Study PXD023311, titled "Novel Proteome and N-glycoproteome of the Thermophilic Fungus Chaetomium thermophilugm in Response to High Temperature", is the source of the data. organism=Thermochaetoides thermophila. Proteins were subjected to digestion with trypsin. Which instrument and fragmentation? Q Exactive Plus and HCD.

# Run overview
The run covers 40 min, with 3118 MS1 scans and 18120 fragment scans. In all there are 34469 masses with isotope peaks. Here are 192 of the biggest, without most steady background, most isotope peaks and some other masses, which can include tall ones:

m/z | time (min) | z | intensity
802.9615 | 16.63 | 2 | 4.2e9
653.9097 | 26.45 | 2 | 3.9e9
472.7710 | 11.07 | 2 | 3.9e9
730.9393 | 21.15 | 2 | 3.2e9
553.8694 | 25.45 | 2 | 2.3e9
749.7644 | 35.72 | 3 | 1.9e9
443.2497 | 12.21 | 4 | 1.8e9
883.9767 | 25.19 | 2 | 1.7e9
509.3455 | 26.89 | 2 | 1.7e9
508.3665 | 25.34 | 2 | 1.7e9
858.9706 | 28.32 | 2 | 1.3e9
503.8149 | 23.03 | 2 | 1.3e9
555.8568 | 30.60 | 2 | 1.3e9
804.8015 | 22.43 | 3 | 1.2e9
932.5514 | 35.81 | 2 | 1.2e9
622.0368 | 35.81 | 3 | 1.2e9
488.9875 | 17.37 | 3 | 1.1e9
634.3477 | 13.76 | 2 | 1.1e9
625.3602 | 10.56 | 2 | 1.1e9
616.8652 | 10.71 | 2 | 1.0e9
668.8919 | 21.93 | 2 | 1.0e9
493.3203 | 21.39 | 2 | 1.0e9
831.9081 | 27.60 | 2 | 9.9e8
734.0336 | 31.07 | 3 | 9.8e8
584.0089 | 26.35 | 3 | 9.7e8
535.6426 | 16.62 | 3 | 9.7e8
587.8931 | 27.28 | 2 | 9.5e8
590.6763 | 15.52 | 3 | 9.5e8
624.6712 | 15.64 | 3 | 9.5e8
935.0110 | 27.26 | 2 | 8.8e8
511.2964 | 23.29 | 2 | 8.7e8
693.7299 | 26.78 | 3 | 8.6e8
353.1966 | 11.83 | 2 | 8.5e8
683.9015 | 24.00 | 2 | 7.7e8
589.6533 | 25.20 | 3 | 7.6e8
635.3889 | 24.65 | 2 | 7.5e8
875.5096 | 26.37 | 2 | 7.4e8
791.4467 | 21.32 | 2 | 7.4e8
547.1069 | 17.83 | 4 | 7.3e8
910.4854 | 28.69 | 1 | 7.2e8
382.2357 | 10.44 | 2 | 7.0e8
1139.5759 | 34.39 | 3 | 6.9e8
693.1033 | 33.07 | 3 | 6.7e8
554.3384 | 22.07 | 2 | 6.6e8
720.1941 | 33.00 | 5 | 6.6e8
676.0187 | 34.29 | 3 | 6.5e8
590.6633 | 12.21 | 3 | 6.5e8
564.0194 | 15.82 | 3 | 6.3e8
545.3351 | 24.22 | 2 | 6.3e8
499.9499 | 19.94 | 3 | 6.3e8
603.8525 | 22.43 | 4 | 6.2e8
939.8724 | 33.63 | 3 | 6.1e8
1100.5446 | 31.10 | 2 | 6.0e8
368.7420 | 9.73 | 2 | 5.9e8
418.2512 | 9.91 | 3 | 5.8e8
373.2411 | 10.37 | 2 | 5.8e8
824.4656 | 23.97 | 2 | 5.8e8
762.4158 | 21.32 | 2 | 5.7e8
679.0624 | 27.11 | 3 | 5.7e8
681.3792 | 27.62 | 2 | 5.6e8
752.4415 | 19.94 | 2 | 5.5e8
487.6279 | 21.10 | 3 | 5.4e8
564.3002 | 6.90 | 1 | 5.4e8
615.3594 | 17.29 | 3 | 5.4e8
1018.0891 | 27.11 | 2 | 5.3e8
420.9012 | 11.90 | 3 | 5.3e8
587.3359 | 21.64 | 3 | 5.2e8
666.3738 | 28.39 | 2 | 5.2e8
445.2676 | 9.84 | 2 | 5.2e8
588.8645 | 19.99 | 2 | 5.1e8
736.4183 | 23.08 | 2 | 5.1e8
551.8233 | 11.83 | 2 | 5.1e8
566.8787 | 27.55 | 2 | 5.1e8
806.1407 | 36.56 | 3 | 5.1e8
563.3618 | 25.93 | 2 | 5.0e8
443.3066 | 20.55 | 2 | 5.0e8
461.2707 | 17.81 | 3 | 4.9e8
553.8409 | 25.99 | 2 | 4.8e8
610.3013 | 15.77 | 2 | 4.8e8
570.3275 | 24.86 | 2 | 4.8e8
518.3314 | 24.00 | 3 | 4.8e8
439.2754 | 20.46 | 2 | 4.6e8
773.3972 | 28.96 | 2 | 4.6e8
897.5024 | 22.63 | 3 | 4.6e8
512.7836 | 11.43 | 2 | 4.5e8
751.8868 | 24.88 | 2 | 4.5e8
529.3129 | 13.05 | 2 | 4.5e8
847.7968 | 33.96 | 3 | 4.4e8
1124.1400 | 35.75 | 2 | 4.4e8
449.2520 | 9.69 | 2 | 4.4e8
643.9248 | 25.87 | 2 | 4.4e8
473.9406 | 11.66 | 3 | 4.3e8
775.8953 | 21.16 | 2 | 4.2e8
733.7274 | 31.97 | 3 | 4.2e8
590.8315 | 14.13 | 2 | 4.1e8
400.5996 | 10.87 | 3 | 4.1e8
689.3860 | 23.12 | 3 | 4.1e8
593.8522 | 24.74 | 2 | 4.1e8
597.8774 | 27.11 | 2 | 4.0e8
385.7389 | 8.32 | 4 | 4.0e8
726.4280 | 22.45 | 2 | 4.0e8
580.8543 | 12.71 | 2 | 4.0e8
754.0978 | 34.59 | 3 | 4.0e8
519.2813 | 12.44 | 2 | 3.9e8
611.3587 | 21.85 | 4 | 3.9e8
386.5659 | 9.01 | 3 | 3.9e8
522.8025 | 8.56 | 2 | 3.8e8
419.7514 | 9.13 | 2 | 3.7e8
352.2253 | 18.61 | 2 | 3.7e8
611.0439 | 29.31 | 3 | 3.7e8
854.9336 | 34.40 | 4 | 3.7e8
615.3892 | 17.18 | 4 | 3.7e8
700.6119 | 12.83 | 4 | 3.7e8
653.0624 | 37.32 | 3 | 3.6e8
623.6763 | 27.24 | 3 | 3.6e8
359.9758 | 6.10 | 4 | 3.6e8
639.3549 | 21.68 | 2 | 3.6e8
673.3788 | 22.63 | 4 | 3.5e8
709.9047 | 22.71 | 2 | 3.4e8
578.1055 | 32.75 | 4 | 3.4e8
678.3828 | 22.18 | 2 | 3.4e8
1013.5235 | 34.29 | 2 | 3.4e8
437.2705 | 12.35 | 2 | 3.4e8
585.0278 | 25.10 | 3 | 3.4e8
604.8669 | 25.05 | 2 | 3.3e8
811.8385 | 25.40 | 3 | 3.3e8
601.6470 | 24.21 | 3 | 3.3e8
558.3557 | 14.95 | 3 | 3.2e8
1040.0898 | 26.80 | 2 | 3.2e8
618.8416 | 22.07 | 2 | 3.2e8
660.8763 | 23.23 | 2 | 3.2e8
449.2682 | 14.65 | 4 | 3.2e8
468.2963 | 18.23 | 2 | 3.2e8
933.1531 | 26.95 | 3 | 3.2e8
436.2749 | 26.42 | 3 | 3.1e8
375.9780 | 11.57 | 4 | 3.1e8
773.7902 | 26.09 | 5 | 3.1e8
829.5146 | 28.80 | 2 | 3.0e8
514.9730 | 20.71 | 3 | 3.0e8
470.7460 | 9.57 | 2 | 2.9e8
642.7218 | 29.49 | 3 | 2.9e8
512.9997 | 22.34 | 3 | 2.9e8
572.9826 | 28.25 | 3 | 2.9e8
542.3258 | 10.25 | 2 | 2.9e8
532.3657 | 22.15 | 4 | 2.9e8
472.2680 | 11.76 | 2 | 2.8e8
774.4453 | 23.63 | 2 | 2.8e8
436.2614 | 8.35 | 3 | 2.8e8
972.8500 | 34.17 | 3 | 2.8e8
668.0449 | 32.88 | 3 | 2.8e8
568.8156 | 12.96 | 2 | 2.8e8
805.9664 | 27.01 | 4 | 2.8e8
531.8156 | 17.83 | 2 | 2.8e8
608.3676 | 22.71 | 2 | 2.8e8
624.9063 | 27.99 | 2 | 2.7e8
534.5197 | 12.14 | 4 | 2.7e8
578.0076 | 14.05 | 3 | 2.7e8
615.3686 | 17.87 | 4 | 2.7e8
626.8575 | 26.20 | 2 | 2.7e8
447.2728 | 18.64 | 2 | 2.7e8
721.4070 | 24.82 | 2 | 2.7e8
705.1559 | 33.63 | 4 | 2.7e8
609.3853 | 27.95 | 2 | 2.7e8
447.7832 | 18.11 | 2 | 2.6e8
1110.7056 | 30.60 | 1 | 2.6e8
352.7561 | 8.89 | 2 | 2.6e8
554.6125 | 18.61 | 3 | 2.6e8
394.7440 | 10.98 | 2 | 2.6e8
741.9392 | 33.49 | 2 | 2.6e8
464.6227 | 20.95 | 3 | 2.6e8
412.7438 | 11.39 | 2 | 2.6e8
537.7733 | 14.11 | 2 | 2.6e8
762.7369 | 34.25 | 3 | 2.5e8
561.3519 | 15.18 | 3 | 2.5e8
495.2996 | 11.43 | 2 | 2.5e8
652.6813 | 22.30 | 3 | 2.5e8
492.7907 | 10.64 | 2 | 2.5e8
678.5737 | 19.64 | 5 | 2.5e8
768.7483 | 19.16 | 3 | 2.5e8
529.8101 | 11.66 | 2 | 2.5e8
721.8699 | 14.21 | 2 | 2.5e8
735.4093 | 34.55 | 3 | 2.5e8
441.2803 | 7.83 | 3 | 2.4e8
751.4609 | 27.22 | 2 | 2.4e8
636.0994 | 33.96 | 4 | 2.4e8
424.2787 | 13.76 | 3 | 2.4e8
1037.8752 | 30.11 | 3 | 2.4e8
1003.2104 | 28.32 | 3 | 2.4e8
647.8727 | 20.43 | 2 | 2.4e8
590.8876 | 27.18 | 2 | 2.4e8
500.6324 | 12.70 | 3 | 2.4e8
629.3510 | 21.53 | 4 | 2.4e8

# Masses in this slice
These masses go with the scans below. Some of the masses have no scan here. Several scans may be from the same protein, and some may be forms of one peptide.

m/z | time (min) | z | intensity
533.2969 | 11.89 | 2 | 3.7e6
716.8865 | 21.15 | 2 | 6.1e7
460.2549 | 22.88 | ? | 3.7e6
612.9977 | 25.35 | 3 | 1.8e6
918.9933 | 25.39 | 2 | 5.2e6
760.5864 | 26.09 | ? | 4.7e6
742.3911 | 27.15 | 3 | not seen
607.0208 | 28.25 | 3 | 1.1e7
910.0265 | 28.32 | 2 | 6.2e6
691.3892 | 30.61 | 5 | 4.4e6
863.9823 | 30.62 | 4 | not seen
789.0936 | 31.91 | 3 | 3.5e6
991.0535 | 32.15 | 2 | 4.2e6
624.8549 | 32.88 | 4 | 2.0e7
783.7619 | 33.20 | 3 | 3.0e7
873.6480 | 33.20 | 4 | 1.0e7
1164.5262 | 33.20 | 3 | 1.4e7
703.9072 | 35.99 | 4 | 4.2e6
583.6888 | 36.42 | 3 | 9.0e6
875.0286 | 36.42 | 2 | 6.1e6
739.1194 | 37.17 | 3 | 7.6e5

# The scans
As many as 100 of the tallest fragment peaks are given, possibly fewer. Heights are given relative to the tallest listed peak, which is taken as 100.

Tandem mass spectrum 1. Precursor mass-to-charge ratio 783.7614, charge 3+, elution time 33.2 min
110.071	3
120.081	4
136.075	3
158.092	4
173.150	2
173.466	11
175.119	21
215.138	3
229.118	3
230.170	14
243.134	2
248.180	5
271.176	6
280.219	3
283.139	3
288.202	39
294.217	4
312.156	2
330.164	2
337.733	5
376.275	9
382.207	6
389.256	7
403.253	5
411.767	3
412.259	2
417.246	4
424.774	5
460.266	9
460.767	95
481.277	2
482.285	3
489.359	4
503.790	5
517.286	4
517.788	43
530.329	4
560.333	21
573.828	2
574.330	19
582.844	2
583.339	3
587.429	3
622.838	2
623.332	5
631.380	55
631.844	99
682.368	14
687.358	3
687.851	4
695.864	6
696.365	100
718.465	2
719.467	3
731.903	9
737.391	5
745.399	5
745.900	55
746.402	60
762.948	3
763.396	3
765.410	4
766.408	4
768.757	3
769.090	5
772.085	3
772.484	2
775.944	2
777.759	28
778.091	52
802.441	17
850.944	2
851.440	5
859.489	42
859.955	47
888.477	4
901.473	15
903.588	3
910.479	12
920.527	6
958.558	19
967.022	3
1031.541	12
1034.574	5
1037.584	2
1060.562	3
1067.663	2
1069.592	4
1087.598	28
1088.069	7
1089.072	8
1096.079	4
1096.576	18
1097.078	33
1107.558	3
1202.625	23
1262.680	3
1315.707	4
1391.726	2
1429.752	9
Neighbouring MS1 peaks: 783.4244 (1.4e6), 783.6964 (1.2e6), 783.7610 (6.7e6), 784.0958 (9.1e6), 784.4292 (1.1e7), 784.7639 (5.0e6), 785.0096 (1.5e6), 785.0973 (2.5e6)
Interpreted peaks: y1-17 158.092 | y1 175.119 | internal TL 215.138 | internal LD 229.118 | intact tag 230.170 | internal LE 243.134 | y2-17 271.176 | y2 288.202 | b1^2 294.217 | internal LDT-18 312.156 | internal LDT 330.164 | b2^2 337.733 | b3^2 403.253 | y3 417.246 | b4^2 460.767 | b5^2 517.788 | y4 530.329 | b6^2 574.330 | b1 587.429 | b7-18^2 622.838 | b7-17^2 623.332 | y5 631.380 | b7^2 631.844 | b8-18^2 687.358 | b8-17^2 687.851 | b8^2 696.365 | b9-17^2 737.391 | b9^2 745.900 | y6 746.402 | prec-18^3 777.759 | prec-17^3 778.091 | b10^2 802.441 | b11-18^2 850.944 | b11-17^2 851.440 | y7 859.489 | b11^2 859.955 | b12-18^2 901.473 | b12^2 910.479 | b4 920.527 | y8 958.558 | b13^2 967.022 | b14^2 1031.541 | b5 1034.574 | y9-18 1069.592 | y9 1087.598 | y10 1202.625 | b7 1262.680 | y11 1315.707 | b8 1391.726 | y12 1429.752
Interpretation: (+229.16)-K(+229.16)SMDNLDEVLDTLELR
Conf.: 0.99
From: Translation initiation factor RLI1 (RLI1, G0SEV9, Chaetomium thermophilum)

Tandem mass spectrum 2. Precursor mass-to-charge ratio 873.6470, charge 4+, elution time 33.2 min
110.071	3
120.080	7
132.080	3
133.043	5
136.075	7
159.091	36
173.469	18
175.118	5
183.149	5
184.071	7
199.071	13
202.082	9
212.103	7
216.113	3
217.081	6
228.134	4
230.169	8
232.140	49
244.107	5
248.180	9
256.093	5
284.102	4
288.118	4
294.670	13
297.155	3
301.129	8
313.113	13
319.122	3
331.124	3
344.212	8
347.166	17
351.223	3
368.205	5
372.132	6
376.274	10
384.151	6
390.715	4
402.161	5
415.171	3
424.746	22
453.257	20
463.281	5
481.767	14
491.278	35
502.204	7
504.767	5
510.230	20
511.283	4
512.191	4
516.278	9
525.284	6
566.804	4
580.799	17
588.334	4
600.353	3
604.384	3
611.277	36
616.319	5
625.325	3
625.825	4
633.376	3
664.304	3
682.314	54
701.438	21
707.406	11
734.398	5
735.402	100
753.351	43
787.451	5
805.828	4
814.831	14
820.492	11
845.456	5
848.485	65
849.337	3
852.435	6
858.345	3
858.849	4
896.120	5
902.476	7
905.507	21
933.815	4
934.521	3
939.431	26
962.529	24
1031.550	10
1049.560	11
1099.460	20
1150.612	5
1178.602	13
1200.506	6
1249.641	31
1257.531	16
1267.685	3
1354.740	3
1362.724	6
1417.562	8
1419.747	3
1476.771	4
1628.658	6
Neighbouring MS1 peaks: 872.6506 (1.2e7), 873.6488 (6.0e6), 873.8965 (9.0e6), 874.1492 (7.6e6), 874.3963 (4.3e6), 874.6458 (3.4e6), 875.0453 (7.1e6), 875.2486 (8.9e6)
Interpreted peaks: F immonium 120.080 | C(cam) immonium 133.043 | Y immonium 136.075 | W immonium 159.091 | y1 175.118 | internal NS-18 184.071 | internal SE-18 199.071 | internal NS 202.082 | internal PN 212.103 | internal GW-28 216.113 | internal SE 217.081 | internal IGG 228.134 | intact tag 230.169 | y2 232.140 | internal GW 244.107 | internal SEA 288.118 | internal WN 301.129 | internal GGSE 331.124 | b1 344.212 | y3 347.166 | internal PNC(+57.02) 372.132 | internal GGWN 415.171 | a2 463.281 | b2 491.278 | y4 510.230 | b3 588.334 | y5 611.277 | y6-18 664.304 | y6 682.314 | a4 707.406 | b4 735.402 | y7 753.351 | y14-18^2 805.828 | y14^2 814.831 | a5 820.492 | b5 848.485 | y15-18^2 849.337 | y15^2 858.345 | y15^2 13C 858.849 | b6 905.507 | y8 939.431 | b7 962.529 | b8-18 1031.550 | b8 1049.560 | y9 1099.460 | a9 1150.612 | b9 1178.602 | y10 1200.506 | b10 1249.641 | y11 1257.531 | b11 1362.724 | y12 1417.562 | b12 1419.747 | b13 1476.771 | y14 1628.658
Interpretation: (+229.16)-NFPFIGGSEAIGGWNSPNC(+57.02)GTC(+57.02)WAATYN(+0.98)GR
Conf.: 0.99
From: Uncharacterized protein (CTHT_0068470, G0SH28, Chaetomium thermophilum)

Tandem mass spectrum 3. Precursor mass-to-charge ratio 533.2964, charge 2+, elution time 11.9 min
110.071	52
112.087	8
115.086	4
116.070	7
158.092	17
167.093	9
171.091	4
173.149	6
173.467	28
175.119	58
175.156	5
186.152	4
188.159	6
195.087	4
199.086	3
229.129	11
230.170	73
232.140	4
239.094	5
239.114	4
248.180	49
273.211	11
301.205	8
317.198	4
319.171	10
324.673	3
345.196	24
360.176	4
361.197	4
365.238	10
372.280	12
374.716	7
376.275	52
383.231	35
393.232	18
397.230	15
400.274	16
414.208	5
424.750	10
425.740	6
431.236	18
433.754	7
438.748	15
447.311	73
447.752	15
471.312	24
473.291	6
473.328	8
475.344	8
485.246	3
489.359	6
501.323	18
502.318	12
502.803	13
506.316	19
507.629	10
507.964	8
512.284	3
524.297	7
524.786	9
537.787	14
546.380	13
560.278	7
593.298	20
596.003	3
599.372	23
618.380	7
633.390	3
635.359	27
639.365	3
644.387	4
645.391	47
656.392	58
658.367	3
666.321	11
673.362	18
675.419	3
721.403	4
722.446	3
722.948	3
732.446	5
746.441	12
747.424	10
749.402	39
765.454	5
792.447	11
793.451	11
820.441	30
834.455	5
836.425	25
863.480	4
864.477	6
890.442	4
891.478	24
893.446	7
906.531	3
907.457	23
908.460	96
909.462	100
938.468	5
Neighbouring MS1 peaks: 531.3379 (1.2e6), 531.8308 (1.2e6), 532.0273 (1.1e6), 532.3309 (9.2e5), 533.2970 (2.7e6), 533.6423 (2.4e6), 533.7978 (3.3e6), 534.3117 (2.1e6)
Interpreted peaks: R-17 immonium 112.087 | y1-17 158.092 | y1 175.119 | y2-17 229.129 | intact tag 230.170 | a1 365.238 | b1 393.232 | y4-17 414.208 | y4 431.236 | b2 506.316 | prec-18^2 524.297 | prec-17^2 524.786 | y5 560.278 | b3 635.359 | y6 673.362 | a4 721.403 | b4 749.402 | a5 792.447 | b5 820.441 | a6 863.480 | b6 891.478
Interpretation: (+229.16)-YIENAAR
Conf.: 0.99
From: Rhamnogalacturonan acetylesterase-like protein (CTHT_0011040, G0S0S2, Chaetomium thermophilum)

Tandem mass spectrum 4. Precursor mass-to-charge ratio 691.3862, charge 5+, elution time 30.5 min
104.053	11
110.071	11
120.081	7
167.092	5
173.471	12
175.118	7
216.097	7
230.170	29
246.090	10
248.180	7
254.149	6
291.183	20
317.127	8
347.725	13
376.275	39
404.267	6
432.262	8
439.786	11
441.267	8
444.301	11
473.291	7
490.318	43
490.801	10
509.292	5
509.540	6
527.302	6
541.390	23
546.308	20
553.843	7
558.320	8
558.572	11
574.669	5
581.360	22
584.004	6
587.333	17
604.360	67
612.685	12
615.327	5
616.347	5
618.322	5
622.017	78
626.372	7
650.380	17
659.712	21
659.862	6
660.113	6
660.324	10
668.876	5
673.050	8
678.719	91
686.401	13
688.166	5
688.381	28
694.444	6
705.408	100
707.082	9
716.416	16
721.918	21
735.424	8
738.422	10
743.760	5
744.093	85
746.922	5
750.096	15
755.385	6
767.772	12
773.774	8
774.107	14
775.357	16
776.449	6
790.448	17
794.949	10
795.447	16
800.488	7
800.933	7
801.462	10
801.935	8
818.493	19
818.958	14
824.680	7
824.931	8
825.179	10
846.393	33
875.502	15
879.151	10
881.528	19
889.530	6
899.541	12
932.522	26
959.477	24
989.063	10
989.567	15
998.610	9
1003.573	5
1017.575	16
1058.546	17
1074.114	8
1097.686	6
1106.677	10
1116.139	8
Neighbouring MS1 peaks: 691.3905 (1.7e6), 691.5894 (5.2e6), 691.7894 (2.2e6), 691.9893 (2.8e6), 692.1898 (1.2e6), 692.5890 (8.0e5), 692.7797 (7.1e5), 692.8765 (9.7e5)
Interpreted peaks: M immonium 104.053 | H immonium 110.071 | internal TN 216.097 | intact tag 230.170 | internal MN 246.090 | b3^2 291.183 | internal AMN 317.127 | b4^2 347.725 | y1 376.275 | b5^2 404.267 | b6^2 439.786 | b2 444.301 | y2-17 473.291 | y2 490.318 | b12^3 527.302 | b13^3 546.308 | b8^2 553.843 | b3 581.360 | b14^3 584.004 | y3-17 587.333 | y3 604.360 | b15^3 622.017 | b16^3 659.712 | b17^3 678.719 | b10^2 686.401 | y4-17 688.381 | b4 694.444 | y4 705.408 | b18^3 716.416 | b11^2 721.918 | b19^3 750.096 | b20^3 773.774 | b20^3 13C 774.107 | b12^2 790.448 | y13^2 795.447 | y5-18 800.488 | y5-17 801.462 | y5 818.493 | b13^2 818.958 | b14^2 875.502 | b23^3 879.151 | y6 889.530 | b15^2 932.522 | b16^2 989.063 | b16^2 13C 989.567 | y7 1003.573 | b17^2 1017.575 | b18^2 1074.114 | b8 1106.677
Interpretation: (+229.16)-TIHILAIDH(+57.02)AAHGLNIGLTAMNALTNNK(+229.16)
Conf.: 0.70
Competing matches: none of these, 0.30
From: Uncharacterized protein (CTHT_0068470, G0SH28, Chaetomium thermophilum), if the peptide is right

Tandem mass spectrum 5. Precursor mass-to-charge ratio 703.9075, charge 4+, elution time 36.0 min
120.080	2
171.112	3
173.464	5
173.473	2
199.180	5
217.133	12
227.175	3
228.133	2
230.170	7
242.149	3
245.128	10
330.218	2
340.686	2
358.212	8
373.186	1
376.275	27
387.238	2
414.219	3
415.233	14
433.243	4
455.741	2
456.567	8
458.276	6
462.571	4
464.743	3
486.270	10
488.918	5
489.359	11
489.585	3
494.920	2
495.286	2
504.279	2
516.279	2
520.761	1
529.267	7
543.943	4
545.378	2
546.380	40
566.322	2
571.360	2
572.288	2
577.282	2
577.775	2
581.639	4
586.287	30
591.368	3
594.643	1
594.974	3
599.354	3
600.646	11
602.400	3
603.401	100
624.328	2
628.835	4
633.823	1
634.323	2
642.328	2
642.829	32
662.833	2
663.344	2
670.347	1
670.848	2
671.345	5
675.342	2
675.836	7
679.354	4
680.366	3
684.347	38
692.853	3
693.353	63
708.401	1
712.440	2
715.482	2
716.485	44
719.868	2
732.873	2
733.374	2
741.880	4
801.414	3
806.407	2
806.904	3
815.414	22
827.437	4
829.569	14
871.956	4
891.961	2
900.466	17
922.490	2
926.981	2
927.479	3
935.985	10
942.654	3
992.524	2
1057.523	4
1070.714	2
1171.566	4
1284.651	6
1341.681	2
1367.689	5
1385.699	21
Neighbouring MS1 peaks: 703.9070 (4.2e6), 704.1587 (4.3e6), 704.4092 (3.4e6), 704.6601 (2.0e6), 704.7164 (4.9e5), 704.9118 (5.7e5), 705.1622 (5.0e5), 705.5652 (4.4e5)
Interpreted peaks: F immonium 120.080 | internal LG 171.112 | internal LL-28 199.180 | internal PF-28 217.133 | internal LL 227.175 | internal NL 228.133 | intact tag 230.170 | internal LGA 242.149 | internal PF 245.128 | b4^2 340.686 | internal PFL 358.212 | y1 376.275 | b5^2 414.219 | internal PFLG 415.233 | b6-18^2 455.741 | b6^2 464.743 | internal PFLGA 486.270 | y2 489.359 | b2 495.286 | b7^2 529.267 | y3 546.380 | b3 566.322 | b8-18^2 577.282 | b8-17^2 577.775 | b8^2 586.287 | internal PFLGAL 599.354 | y4 603.401 | b9-18^2 633.823 | b9-18^2 13C 634.323 | b9^2 642.829 | b4-17 663.344 | b4 680.366 | b10-18^2 684.347 | b10^2 693.353 | y5 716.485 | b11-18^2 732.873 | b11-18^2 13C 733.374 | b11^2 741.880 | b12-18^2 806.407 | b12-17^2 806.904 | b12^2 815.414 | b5 827.437 | y6 829.569 | b13^2 871.956 | b14-17^2 891.961 | b14^2 900.466 | b15-18^2 926.981 | b15-17^2 927.479 | b15^2 935.985 | y7 942.654 | b16^2 992.524 | b7 1057.523 | y9 1070.714 | b8 1171.566 | b9 1284.651 | b10-18 1367.689 | b10 1385.699
Interpretation: (+229.16)-AH(+57.02)ANFTENLTPFLGALLIGGLK(+229.16)
Conf.: 0.75
Competing matches: none of these, 0.25
From: Glutathione S-transferase-like protein (CTHT_0066360, G0SGH6, Chaetomium thermophilum), if the peptide is right

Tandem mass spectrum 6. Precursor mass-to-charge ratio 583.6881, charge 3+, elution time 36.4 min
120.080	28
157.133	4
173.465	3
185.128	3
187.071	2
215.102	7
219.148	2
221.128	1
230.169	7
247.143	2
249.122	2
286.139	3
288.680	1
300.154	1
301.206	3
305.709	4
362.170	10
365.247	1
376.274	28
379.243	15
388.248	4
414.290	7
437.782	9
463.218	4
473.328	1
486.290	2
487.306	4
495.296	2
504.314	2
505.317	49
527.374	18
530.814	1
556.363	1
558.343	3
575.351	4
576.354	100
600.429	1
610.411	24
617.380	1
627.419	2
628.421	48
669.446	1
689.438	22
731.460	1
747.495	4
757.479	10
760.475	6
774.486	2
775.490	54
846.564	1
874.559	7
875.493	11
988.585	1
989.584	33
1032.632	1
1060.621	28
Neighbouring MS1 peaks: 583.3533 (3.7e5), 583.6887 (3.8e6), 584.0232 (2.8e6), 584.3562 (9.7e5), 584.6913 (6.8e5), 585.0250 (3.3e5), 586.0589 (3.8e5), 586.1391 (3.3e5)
Interpreted peaks: F immonium 120.080 | internal AI-28 157.133 | internal AI 185.128 | internal DA 187.071 | internal VD 215.102 | internal FV-28 219.148 | internal TF-28 221.128 | intact tag 230.169 | internal FV 247.143 | internal TF 249.122 | internal VDA 286.139 | y3^2 288.680 | internal DAI 300.154 | b1 301.206 | internal FVD 362.170 | y1 376.274 | b2 414.290 | internal TFVD 463.218 | y2-18 487.306 | y2 505.317 | b3 527.374 | y3-18 558.343 | y3 576.354 | a4 600.429 | b4-18 610.411 | b4 628.421 | y4 689.438 | a5 747.495 | b5-18 757.479 | y5 760.475 | b5 775.490 | a6 846.564 | b6 874.559 | y6 875.493 | b7 989.584 | a8 1032.632 | b8 1060.621
Interpretation: (+229.16)-ALLTFVDAIAEK(+229.16)
Conf.: 0.99
From: RNA cytidine acetyltransferase (NAT10, G0S273, Chaetomium thermophilum)

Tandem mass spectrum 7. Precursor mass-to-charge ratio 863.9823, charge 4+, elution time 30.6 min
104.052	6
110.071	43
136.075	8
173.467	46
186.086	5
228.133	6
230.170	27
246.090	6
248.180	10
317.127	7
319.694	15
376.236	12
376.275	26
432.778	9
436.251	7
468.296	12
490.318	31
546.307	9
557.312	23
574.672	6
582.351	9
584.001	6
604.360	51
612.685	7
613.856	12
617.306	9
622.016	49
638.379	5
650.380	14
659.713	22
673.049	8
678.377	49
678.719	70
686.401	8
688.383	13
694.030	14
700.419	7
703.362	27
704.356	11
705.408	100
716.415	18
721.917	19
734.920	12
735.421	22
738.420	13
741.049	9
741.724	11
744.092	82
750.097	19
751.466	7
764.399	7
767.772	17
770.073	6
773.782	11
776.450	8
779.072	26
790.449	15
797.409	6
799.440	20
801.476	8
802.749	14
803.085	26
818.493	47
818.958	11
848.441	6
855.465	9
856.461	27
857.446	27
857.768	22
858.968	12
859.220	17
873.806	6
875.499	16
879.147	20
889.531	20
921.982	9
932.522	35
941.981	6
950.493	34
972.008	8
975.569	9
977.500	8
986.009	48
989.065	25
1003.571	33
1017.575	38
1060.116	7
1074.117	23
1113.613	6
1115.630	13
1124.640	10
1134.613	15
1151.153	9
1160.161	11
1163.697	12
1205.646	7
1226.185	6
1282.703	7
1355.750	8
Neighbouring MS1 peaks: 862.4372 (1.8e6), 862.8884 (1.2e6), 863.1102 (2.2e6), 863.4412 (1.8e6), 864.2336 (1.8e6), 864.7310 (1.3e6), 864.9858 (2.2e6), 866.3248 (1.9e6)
Interpreted peaks: M immonium 104.052 | H immonium 110.071 | internal NA 186.086 | internal LN 228.133 | intact tag 230.170 | internal MN 246.090 | internal AMN 317.127 | b3^2 319.694 | b4^2 376.236 | y1 376.275 | b5^2 432.778 | b6^2 468.296 | y2 490.318 | b13^3 546.307 | b8^2 582.351 | b14^3 584.001 | y3 604.360 | b15^3 622.016 | b3 638.379 | b16^3 659.713 | b17^3 678.719 | b10^2 686.401 | y4-17 688.383 | y4 705.408 | b18^3 716.415 | b11^2 721.917 | b19^3 750.097 | b4 751.466 | b12^2 790.449 | y5 818.493 | b13^2 818.958 | b22^3 855.465 | b14^2 875.499 | b23^3 879.147 | y6 889.531 | b15^2 932.522 | b16^2 989.065 | y7 1003.571 | b17^2 1017.575 | b18^2 1074.117 | b19-18^2 1115.630 | b19^2 1124.640 | y8 1134.613 | b20-18^2 1151.153 | b20^2 1160.161 | b8 1163.697 | y9 1205.646 | b22^2 1282.703
Interpretation: (+229.16)-TIH(+57.02)ILAIDHAAHGLNIGLTAMNALTNNK(+229.16)
Conf.: 0.70
Competing matches: none of these, 0.30
From: Uncharacterized protein (CTHT_0068470, G0SH28, Chaetomium thermophilum), if the peptide is right

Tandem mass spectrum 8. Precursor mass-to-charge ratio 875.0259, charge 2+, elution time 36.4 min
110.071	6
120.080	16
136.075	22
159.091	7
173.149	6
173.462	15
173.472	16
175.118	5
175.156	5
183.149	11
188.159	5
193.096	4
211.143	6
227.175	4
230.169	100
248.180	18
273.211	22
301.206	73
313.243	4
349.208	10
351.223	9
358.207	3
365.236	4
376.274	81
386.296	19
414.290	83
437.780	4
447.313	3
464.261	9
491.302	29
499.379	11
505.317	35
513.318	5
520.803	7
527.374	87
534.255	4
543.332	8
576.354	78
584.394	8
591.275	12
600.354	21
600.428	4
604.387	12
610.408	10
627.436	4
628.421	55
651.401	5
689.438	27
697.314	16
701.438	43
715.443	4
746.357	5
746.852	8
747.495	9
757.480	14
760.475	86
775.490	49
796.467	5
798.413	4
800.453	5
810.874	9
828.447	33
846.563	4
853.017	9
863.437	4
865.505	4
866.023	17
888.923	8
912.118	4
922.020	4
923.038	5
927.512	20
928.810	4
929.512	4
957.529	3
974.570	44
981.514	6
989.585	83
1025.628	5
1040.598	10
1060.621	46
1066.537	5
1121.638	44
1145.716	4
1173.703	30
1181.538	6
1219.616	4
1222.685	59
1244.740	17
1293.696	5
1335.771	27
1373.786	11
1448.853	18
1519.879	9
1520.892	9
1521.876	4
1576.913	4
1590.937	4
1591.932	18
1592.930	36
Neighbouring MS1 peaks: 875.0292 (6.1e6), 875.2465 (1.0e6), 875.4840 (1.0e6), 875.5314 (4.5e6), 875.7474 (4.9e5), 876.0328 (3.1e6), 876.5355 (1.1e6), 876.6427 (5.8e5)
Same neutral mass as scan 6, at another charge and at about the same time. Shared peaks include that scan's b5, b7, b8, y1, y2, y3, y4 and y5.
Interpreted peaks: F immonium 120.080 | internal LL 227.175 | intact tag 230.169 | a1 273.211 | b1 301.206 | y1 376.274 | a2 386.296 | b2 414.290 | a3 499.379 | y2 505.317 | b3 527.374 | y3 576.354 | a4 600.428 | b4-18 610.408 | b4 628.421 | y4 689.438 | a5 747.495 | b5-18 757.480 | y5 760.475 | b5 775.490 | prec-18^2 866.023 | y7 974.570 | b7 989.585 | b8 1060.621 | y8 1121.638 | a9 1145.716 | b9 1173.703 | y9 1222.685 | b10 1244.740 | y10 1335.771 | b11 1373.786 | y11 1448.853
Interpretation: (+229.16)-ALLTFVDAIAEK(+229.16)
Conf.: 0.99
From: RNA cytidine acetyltransferase (NAT10, G0S273, Chaetomium thermophilum)

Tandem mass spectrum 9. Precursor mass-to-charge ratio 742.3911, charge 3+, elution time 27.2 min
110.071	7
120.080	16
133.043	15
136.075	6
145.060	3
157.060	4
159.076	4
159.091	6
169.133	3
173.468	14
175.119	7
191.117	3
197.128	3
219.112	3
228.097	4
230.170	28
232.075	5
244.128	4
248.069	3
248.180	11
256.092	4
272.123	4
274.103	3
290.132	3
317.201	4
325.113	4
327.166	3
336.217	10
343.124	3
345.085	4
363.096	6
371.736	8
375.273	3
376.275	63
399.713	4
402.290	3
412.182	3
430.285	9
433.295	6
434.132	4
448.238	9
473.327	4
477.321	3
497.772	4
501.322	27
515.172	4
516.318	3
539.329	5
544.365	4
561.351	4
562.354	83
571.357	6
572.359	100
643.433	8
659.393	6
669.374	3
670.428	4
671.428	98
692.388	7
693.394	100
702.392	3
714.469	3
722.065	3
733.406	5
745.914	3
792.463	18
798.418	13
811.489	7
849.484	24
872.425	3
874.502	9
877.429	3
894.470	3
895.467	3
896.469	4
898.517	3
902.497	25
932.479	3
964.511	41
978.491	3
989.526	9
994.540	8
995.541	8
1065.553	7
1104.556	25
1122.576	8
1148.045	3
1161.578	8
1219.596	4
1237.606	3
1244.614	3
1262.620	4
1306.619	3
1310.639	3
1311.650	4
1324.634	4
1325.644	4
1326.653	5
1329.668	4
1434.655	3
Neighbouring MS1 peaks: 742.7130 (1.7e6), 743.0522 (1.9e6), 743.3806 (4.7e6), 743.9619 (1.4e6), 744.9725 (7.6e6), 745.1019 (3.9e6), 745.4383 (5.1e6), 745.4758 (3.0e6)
Interpreted peaks: C(cam) immonium 133.043 | internal GT 159.076 | W immonium 159.091 | intact tag 230.170 | internal AC(+57.02) 232.075 | internal C(+57.02)S 248.069 | internal DGT-18 256.092 | internal DGT 274.103 | b1 317.201 | internal C(+57.02)SD-18 345.085 | internal C(+57.02)SD 363.096 | y1 376.275 | a2 402.290 | b2 430.285 | internal AC(+57.02)SD 434.132 | a3 473.327 | b3 501.322 | a4 544.365 | y2 562.354 | b4 572.359 | a5 643.433 | b5 671.428 | y3 693.394 | y4 792.463 | y5 849.484 | a7 874.502 | b7 902.497 | b8 989.526 | b9 1104.556 | b10 1161.578 | y9-17 1219.596 | b11-18 1244.614 | b11 1262.620 | y10-17 1306.619
Interpretation: (+229.16)-SLAAVAC(+57.02)SDGTNGVMWK(+229.16)
Conf.: 0.90
From: Uncharacterized protein (CTHT_0068470, G0SH28, Chaetomium thermophilum)

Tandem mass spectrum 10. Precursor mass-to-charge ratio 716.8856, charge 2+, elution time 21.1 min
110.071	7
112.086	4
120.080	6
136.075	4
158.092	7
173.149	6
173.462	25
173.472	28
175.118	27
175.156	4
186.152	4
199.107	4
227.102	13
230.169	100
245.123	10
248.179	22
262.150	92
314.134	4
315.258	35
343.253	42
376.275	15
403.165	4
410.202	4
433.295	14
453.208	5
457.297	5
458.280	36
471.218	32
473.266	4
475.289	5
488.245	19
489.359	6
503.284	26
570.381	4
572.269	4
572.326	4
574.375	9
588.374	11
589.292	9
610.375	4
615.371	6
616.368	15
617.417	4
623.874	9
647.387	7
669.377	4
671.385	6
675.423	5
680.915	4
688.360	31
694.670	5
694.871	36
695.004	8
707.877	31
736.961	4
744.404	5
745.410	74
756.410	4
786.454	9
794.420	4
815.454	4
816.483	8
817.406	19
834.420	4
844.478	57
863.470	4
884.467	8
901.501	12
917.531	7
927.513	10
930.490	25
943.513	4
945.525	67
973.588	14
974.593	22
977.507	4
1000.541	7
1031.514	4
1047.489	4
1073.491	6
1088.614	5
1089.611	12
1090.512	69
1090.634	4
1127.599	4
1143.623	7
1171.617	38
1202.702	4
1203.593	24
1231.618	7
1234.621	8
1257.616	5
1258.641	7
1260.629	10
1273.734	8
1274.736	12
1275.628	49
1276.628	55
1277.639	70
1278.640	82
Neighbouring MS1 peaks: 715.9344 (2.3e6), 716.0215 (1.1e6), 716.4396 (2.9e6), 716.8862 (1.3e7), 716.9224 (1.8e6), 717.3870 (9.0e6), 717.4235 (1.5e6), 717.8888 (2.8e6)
Interpreted peaks: R-17 immonium 112.086 | y1-17 158.092 | y1 175.118 | internal TP 199.107 | internal PE 227.102 | intact tag 230.169 | y2-17 245.123 | y2 262.150 | internal PES 314.134 | a1 315.258 | b1 343.253 | internal C(+57.02)IE 403.165 | y4-17 471.218 | a2 475.289 | y4 488.245 | b2 503.284 | y5-17 572.269 | a3 588.374 | y5 589.292 | b3 616.368 | y6 688.360 | prec-18^2 707.877 | b4 745.410 | a5 816.483 | y7 817.406 | b5 844.478 | a6 917.531 | b6-18 927.513 | y8 930.490 | b6 945.525 | y9-17 1073.491 | y9 1090.512 | a8 1143.623 | b8 1171.617 | b9 1258.641
Interpretation: (+229.16)-LC(+57.02)IEVTPESR
Conf.: 0.99
From: Translation initiation factor RLI1 (RLI1, G0SEV9, Chaetomium thermophilum)

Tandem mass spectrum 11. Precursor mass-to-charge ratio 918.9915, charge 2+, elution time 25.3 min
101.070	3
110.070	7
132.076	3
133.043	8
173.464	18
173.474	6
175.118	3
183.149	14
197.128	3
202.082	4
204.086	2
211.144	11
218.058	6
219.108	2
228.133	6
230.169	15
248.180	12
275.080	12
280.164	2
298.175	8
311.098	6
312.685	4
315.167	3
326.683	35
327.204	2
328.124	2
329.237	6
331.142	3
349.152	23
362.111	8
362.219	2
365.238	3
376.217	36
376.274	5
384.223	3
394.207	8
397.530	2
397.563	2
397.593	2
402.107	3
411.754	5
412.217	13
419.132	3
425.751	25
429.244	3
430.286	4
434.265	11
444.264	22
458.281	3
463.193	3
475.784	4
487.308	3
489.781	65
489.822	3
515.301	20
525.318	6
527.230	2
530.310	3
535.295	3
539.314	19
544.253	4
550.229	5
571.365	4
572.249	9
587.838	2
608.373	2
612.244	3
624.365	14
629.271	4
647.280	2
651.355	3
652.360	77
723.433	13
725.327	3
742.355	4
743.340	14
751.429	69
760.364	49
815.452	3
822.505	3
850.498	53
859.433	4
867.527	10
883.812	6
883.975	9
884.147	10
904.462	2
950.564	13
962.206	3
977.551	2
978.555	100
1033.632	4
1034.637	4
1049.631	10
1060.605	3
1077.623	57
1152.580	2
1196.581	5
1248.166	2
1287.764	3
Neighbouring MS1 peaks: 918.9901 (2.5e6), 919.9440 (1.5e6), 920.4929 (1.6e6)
Interpreted peaks: Q immonium 101.070 | H immonium 110.070 | C(cam) immonium 133.043 | internal PL-28 183.149 | internal VP 197.128 | internal SN 202.082 | internal PL 211.144 | internal C(+57.02)G 218.058 | internal VQ 228.133 | intact tag 230.169 | internal NC(+57.02) 275.080 | internal PLS-18 280.164 | internal PLS 298.175 | internal LSN 315.167 | internal VVQ 327.204 | b1 329.237 | y3-18 331.142 | y3 349.152 | internal SNC(+57.02) 362.111 | internal PLSN 412.217 | internal SNC(+57.02)G 419.132 | b2 444.264 | y4 463.193 | a3 487.308 | b7^2 489.781 | b3 515.301 | b8-18^2 530.310 | b8^2 539.314 | y5 550.229 | internal PLSNC(+57.02) 572.249 | b9^2 587.838 | a4 624.365 | internal PLSNC(+57.02)G 629.271 | b4 652.360 | a5 723.433 | y7-18 742.355 | y7-17 743.340 | b5 751.429 | y7 760.364 | a6 822.505 | b6 850.498 | y8 859.433 | a7 950.564 | b7 978.555 | a8 1049.631 | b8-17 1060.605 | b8 1077.623 | b10 1287.764
Interpretation: (+229.16)-VDAHVVQVPLSNC(+57.02)GL
Conf.: 0.99
From: Uncharacterized protein (CTHT_0068470, G0SH28, Chaetomium thermophilum)

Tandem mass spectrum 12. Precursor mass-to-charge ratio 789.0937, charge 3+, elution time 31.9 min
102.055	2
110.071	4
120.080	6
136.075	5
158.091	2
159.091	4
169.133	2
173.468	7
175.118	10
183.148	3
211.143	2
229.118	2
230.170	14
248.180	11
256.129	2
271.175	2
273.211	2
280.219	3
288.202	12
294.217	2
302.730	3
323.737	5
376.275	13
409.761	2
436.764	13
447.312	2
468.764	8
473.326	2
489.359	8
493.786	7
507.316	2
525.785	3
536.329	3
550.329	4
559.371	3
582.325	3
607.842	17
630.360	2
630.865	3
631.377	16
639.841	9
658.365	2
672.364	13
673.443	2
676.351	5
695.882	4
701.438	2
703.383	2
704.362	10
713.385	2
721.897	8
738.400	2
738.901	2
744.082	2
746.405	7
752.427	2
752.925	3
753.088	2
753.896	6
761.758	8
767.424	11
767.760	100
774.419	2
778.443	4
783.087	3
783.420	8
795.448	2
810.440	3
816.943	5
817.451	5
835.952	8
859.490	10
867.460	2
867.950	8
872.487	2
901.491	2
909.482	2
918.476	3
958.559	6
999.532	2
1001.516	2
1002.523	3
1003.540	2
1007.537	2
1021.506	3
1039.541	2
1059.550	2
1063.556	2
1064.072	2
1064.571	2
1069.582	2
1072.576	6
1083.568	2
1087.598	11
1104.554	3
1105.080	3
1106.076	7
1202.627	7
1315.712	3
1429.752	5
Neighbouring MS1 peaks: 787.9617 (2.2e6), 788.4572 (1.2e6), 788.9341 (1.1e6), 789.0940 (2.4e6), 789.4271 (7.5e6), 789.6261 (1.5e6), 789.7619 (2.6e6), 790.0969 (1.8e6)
Against scan 1, this peptide measures about 16.00 Da heavier. Shared peaks include scan 1's y5, y6, y7, y8, y9, y10, y11 and y12. Moved by the same mass, divided by the ion's charge: scan 1's b4^2 to 468.764, b5^2 to 525.785, b6^2 to 582.325, b7^2 to 639.841, b8^2 to 704.362.
Interpreted peaks: E immonium 102.055 | y1-17 158.091 | y1 175.118 | intact tag 230.170 | y2-17 271.175 | y2 288.202 | b1^2 294.217 | b4^2 468.764 | b5^2 525.785 | b6^2 582.325 | y5 631.377 | b7^2 639.841 | y11^2 658.365 | b8^2 704.362 | y6 746.405 | b9^2 753.896 | prec-64^3 767.760 | prec-18^3 783.087 | prec-17^3 783.420 | b10^2 810.440 | y7 859.490 | b11^2 867.950 | b12^2 918.476 | y8 958.559 | b14^2 1039.541 | y9-18 1069.582 | y9 1087.598 | y10 1202.627 | y11 1315.712 | y12 1429.752
Interpretation: (+229.16)-K(+229.16)SM(+15.99)DNLDEVLDTLELR
Conf.: 0.99
From: Translation initiation factor RLI1 (RLI1, G0SEV9, Chaetomium thermophilum)

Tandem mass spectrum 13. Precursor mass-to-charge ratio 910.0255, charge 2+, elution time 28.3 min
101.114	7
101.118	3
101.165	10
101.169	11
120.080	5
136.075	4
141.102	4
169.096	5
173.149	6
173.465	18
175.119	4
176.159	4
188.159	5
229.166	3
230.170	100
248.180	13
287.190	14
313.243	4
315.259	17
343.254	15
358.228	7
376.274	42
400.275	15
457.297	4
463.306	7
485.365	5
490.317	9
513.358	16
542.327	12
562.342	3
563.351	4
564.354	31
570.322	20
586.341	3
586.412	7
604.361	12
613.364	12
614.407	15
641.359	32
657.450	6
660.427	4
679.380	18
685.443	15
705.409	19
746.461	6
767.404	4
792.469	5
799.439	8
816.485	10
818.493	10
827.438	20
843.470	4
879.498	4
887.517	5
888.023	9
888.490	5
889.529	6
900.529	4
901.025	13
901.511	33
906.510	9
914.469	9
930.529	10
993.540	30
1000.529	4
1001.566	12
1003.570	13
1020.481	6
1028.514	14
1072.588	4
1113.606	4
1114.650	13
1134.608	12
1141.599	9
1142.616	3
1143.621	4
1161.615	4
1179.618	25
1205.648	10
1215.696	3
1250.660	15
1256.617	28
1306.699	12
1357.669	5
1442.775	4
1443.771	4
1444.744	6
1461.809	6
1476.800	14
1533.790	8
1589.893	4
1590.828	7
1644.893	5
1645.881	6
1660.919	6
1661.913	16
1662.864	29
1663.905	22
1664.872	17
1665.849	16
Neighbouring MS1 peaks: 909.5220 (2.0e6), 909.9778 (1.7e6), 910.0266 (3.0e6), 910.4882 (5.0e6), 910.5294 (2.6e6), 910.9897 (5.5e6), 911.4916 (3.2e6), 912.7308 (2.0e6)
Interpreted peaks: intact tag 230.170 | a1 315.259 | b1 343.254 | y1 376.274 | b2 400.275 | a3 485.365 | y2 490.317 | b3 513.358 | a4 586.412 | y3 604.361 | b4 614.407 | a5 657.450 | b5 685.443 | y4 705.409 | b6 816.485 | y5 818.493 | y6 889.529 | prec-18^2 901.025 | prec-17^2 901.511 | b7 930.529 | b8 1001.566 | y7 1003.570 | b9 1114.650 | y8 1134.608 | y9 1205.648 | b10 1215.696 | y10 1306.699 | b12 1443.771 | y12 1476.800
Interpretation: (+229.16)-IGLTAMNALTNNK(+229.16)
Conf.: 0.99
From: Uncharacterized protein (CTHT_0068470, G0SH28, Chaetomium thermophilum)

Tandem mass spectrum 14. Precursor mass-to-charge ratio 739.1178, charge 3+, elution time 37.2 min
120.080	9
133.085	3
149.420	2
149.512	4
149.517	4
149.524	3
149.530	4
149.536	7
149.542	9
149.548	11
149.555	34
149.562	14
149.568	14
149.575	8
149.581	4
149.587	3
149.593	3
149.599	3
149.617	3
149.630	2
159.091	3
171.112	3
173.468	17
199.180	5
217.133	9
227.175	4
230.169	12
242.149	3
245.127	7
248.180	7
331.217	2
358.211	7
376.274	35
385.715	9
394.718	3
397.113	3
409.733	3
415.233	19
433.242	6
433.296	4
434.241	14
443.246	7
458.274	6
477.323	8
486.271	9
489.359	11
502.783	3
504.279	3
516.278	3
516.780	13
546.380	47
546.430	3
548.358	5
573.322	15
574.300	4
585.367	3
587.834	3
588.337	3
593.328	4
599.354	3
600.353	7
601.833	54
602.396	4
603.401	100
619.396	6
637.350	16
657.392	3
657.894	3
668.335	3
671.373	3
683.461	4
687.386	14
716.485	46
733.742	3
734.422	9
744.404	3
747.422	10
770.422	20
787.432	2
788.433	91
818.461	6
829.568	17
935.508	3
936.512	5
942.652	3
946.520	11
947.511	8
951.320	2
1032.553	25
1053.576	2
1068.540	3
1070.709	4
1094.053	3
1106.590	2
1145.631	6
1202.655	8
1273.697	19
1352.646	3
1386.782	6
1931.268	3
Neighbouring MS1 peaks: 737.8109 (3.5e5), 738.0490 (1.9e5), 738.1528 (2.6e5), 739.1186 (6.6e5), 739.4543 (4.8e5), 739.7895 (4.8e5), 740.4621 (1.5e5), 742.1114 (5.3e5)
Interpreted peaks: F immonium 120.080 | internal LG 171.112 | internal LL-28 199.180 | internal PF-28 217.133 | internal LL 227.175 | intact tag 230.169 | internal LGA 242.149 | internal PF 245.127 | b1 331.217 | internal PFL 358.211 | y1 376.274 | internal PFLG 415.233 | internal PFLGA 486.271 | y2 489.359 | y3 546.380 | b3 574.300 | internal PFLGAL 599.354 | y4 603.401 | b4 687.386 | y5 716.485 | b5-18 770.422 | b5 788.433 | y6 829.568 | y7 942.652 | b7 1032.553 | y9 1070.709 | b8 1145.631 | b9 1202.655 | b10 1273.697 | b11 1386.782
Interpretation: (+229.16)-TENLTPFLGALLIGGLK(+229.16)
Conf.: 0.99
From: Glutathione S-transferase-like protein (CTHT_0066360, G0SGH6, Chaetomium thermophilum)

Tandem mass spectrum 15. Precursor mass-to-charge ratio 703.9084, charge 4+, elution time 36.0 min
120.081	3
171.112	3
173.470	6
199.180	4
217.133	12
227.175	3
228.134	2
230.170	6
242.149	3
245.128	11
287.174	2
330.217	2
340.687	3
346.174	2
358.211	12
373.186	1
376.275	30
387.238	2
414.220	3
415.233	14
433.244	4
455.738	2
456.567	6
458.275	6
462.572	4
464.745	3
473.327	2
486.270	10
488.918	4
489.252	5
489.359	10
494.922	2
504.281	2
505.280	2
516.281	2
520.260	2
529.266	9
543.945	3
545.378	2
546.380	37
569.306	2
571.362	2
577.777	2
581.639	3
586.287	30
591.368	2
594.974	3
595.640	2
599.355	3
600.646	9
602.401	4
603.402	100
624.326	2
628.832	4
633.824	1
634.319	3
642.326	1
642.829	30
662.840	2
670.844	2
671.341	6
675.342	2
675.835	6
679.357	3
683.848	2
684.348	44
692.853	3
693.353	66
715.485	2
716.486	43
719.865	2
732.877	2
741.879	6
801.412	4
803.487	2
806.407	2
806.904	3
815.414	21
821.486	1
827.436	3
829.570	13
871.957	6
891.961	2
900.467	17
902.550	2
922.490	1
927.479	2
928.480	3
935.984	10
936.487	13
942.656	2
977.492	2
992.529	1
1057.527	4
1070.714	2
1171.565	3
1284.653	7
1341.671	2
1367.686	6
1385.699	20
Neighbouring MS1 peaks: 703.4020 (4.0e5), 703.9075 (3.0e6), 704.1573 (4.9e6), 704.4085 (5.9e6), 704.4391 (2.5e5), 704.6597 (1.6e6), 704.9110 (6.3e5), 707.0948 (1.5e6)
Against scan 14, the neutral mass is about 597.27 Da heavier. The peaks in common include scan 14's y1, y2, y3, y4, y5, y6, y7 and y9. Shifted by that mass: scan 14's b1 to 928.480 (b6 here), b3 to 1171.565 (b8 here), b4 to 1284.653 (b9 here), b5 to 1385.699 (b10 here).
Interpreted peaks: F immonium 120.081 | internal LG 171.112 | internal LL-28 199.180 | internal PF-28 217.133 | internal LL 227.175 | internal NL 228.134 | intact tag 230.170 | internal LGA 242.149 | internal PF 245.128 | b4^2 340.687 | internal TPF 346.174 | internal PFL 358.211 | y1 376.275 | b5^2 414.220 | internal PFLG 415.233 | b6-18^2 455.738 | b6^2 464.745 | internal PFLGA 486.270 | y2 489.359 | b7-18^2 520.260 | b7^2 529.266 | y3 546.380 | b8-17^2 577.777 | b8^2 586.287 | internal PFLGAL 599.355 | y4 603.402 | b9-18^2 633.824 | b9-17^2 634.319 | b9^2 642.829 | b10-18^2 684.348 | b10^2 693.353 | y5 716.486 | b11-18^2 732.877 | b11^2 741.879 | b12-18^2 806.407 | b12-17^2 806.904 | b12^2 815.414 | b5 827.436 | y6 829.570 | b13^2 871.957 | b14-17^2 891.961 | b14^2 900.467 | b15-17^2 927.479 | b6 928.480 | b15^2 935.984 | b15^2 13C 936.487 | y7 942.656 | b16^2 992.529 | b7 1057.527 | y9 1070.714 | b8 1171.565 | b9 1284.653 | b10-18 1367.686 | b10 1385.699
Interpretation: (+229.16)-AH(+57.02)ANFTENLTPFLGALLIGGLK(+229.16)
Conf.: 0.70
Competing matches: none of these, 0.30
From: Glutathione S-transferase-like protein (CTHT_0066360, G0SGH6, Chaetomium thermophilum), if the peptide is right

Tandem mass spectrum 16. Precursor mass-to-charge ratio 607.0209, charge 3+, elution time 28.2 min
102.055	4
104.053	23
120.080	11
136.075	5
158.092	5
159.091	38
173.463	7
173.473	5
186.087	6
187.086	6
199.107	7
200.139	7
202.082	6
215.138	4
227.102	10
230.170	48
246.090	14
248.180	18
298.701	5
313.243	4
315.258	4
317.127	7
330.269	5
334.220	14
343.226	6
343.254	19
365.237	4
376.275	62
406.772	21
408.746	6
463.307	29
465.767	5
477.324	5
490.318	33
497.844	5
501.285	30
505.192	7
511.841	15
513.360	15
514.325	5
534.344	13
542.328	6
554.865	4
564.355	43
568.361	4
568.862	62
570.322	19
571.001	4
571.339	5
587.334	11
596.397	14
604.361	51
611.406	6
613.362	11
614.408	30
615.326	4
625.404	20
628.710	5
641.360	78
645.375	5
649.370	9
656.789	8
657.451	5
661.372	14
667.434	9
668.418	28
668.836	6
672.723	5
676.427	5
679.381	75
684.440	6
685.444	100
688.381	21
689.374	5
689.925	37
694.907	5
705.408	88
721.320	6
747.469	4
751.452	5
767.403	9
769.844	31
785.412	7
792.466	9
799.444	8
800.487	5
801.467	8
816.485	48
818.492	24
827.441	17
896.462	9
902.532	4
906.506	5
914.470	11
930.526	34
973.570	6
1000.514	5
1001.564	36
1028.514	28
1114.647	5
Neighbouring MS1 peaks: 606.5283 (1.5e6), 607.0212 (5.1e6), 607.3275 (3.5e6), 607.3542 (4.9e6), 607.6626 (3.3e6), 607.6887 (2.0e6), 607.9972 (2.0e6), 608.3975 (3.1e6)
Same neutral mass as scan 13, in a different charge state and at about the same time. The peaks in common include that scan's b7, b8, b9, y1, y2, y3, y4 and y5.
Interpreted peaks: M immonium 104.053 | intact tag 230.170 | a1 315.258 | internal AMN 317.127 | b1 343.254 | y1 376.275 | y2 490.318 | b3 513.360 | y3-17 587.334 | b4-18 596.397 | y3 604.361 | b4 614.408 | a5 657.451 | b5-18 667.434 | b5 685.444 | y4-17 688.381 | y4 705.408 | y5-18 800.487 | y5-17 801.467 | b6 816.485 | y5 818.492 | a7 902.532 | b7 930.526 | a8 973.570 | b8 1001.564 | b9 1114.647
Interpretation: (+229.16)-IGLTAMNALTNNK(+229.16)
Conf.: 0.99
From: Uncharacterized protein (CTHT_0068470, G0SH28, Chaetomium thermophilum)

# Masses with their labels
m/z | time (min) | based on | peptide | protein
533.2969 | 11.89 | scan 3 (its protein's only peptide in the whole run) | (+229.16)-YIENAAR | Rhamnogalacturonan acetylesterase-like protein (G0S0S2) (rests on one peptide)
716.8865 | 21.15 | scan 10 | (+229.16)-LC(+57.02)IEVTPESR | RLI1
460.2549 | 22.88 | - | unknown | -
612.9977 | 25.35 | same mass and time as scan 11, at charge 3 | (+229.16)-VDAHVVQVPLSNC(+57.02)GL | Uncharacterized protein (G0SH28)
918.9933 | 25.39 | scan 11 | (+229.16)-VDAHVVQVPLSNC(+57.02)GL | Uncharacterized protein (G0SH28)
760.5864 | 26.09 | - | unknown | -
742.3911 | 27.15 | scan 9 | (+229.16)-SLAAVAC(+57.02)SDGTNGVMWK(+229.16) | Uncharacterized protein (G0SH28)
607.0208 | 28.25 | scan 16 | (+229.16)-IGLTAMNALTNNK(+229.16) | Uncharacterized protein (G0SH28)
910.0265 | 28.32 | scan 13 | (+229.16)-IGLTAMNALTNNK(+229.16) | Uncharacterized protein (G0SH28)
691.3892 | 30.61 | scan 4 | (+229.16)-TIHILAIDH(+57.02)AAHGLNIGLTAMNALTNNK(+229.16) (uncertain) | Uncharacterized protein (G0SH28), if the peptide is right
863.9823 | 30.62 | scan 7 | (+229.16)-TIH(+57.02)ILAIDHAAHGLNIGLTAMNALTNNK(+229.16) (uncertain) | Uncharacterized protein (G0SH28), if the peptide is right
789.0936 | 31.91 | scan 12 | (+229.16)-K(+229.16)SM(+15.99)DNLDEVLDTLELR | RLI1
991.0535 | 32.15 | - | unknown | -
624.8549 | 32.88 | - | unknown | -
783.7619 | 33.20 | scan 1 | (+229.16)-K(+229.16)SMDNLDEVLDTLELR | RLI1
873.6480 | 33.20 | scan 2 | (+229.16)-NFPFIGGSEAIGGWNSPNC(+57.02)GTC(+57.02)WAATYN(+0.98)GR | Uncharacterized protein (G0SH28)
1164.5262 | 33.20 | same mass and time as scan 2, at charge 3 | (+229.16)-NFPFIGGSEAIGGWNSPNC(+57.02)GTC(+57.02)WAATYN(+0.98)GR | Uncharacterized protein (G0SH28)
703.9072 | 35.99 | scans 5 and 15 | (+229.16)-AH(+57.02)ANFTENLTPFLGALLIGGLK(+229.16) (uncertain) | Glutathione S-transferase-like protein (G0SGH6), if the peptide is right
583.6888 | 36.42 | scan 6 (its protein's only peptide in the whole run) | (+229.16)-ALLTFVDAIAEK(+229.16) | NAT10 (rests on one peptide)
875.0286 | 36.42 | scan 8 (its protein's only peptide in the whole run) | (+229.16)-ALLTFVDAIAEK(+229.16) | NAT10 (rests on one peptide)
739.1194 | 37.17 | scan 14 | (+229.16)-TENLTPFLGALLIGGLK(+229.16) | Glutathione S-transferase-like protein (G0SGH6)

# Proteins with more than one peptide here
- Scans 1, 10 and 12: 2 peptides of Translation initiation factor RLI1 (RLI1, G0SEV9, Chaetomium thermophilum). These scans cover residues 37-46 and 195-210 of its 611 residues.
- Scans 2, 9, 11, 13 and 16: 4 peptides of Uncharacterized protein (CTHT_0068470, G0SH28, Chaetomium thermophilum). These scans cover residues 33-49, 60-89, 105-117 and 124-138 of its 138 residues. Scans 4 and 7 may belong here too.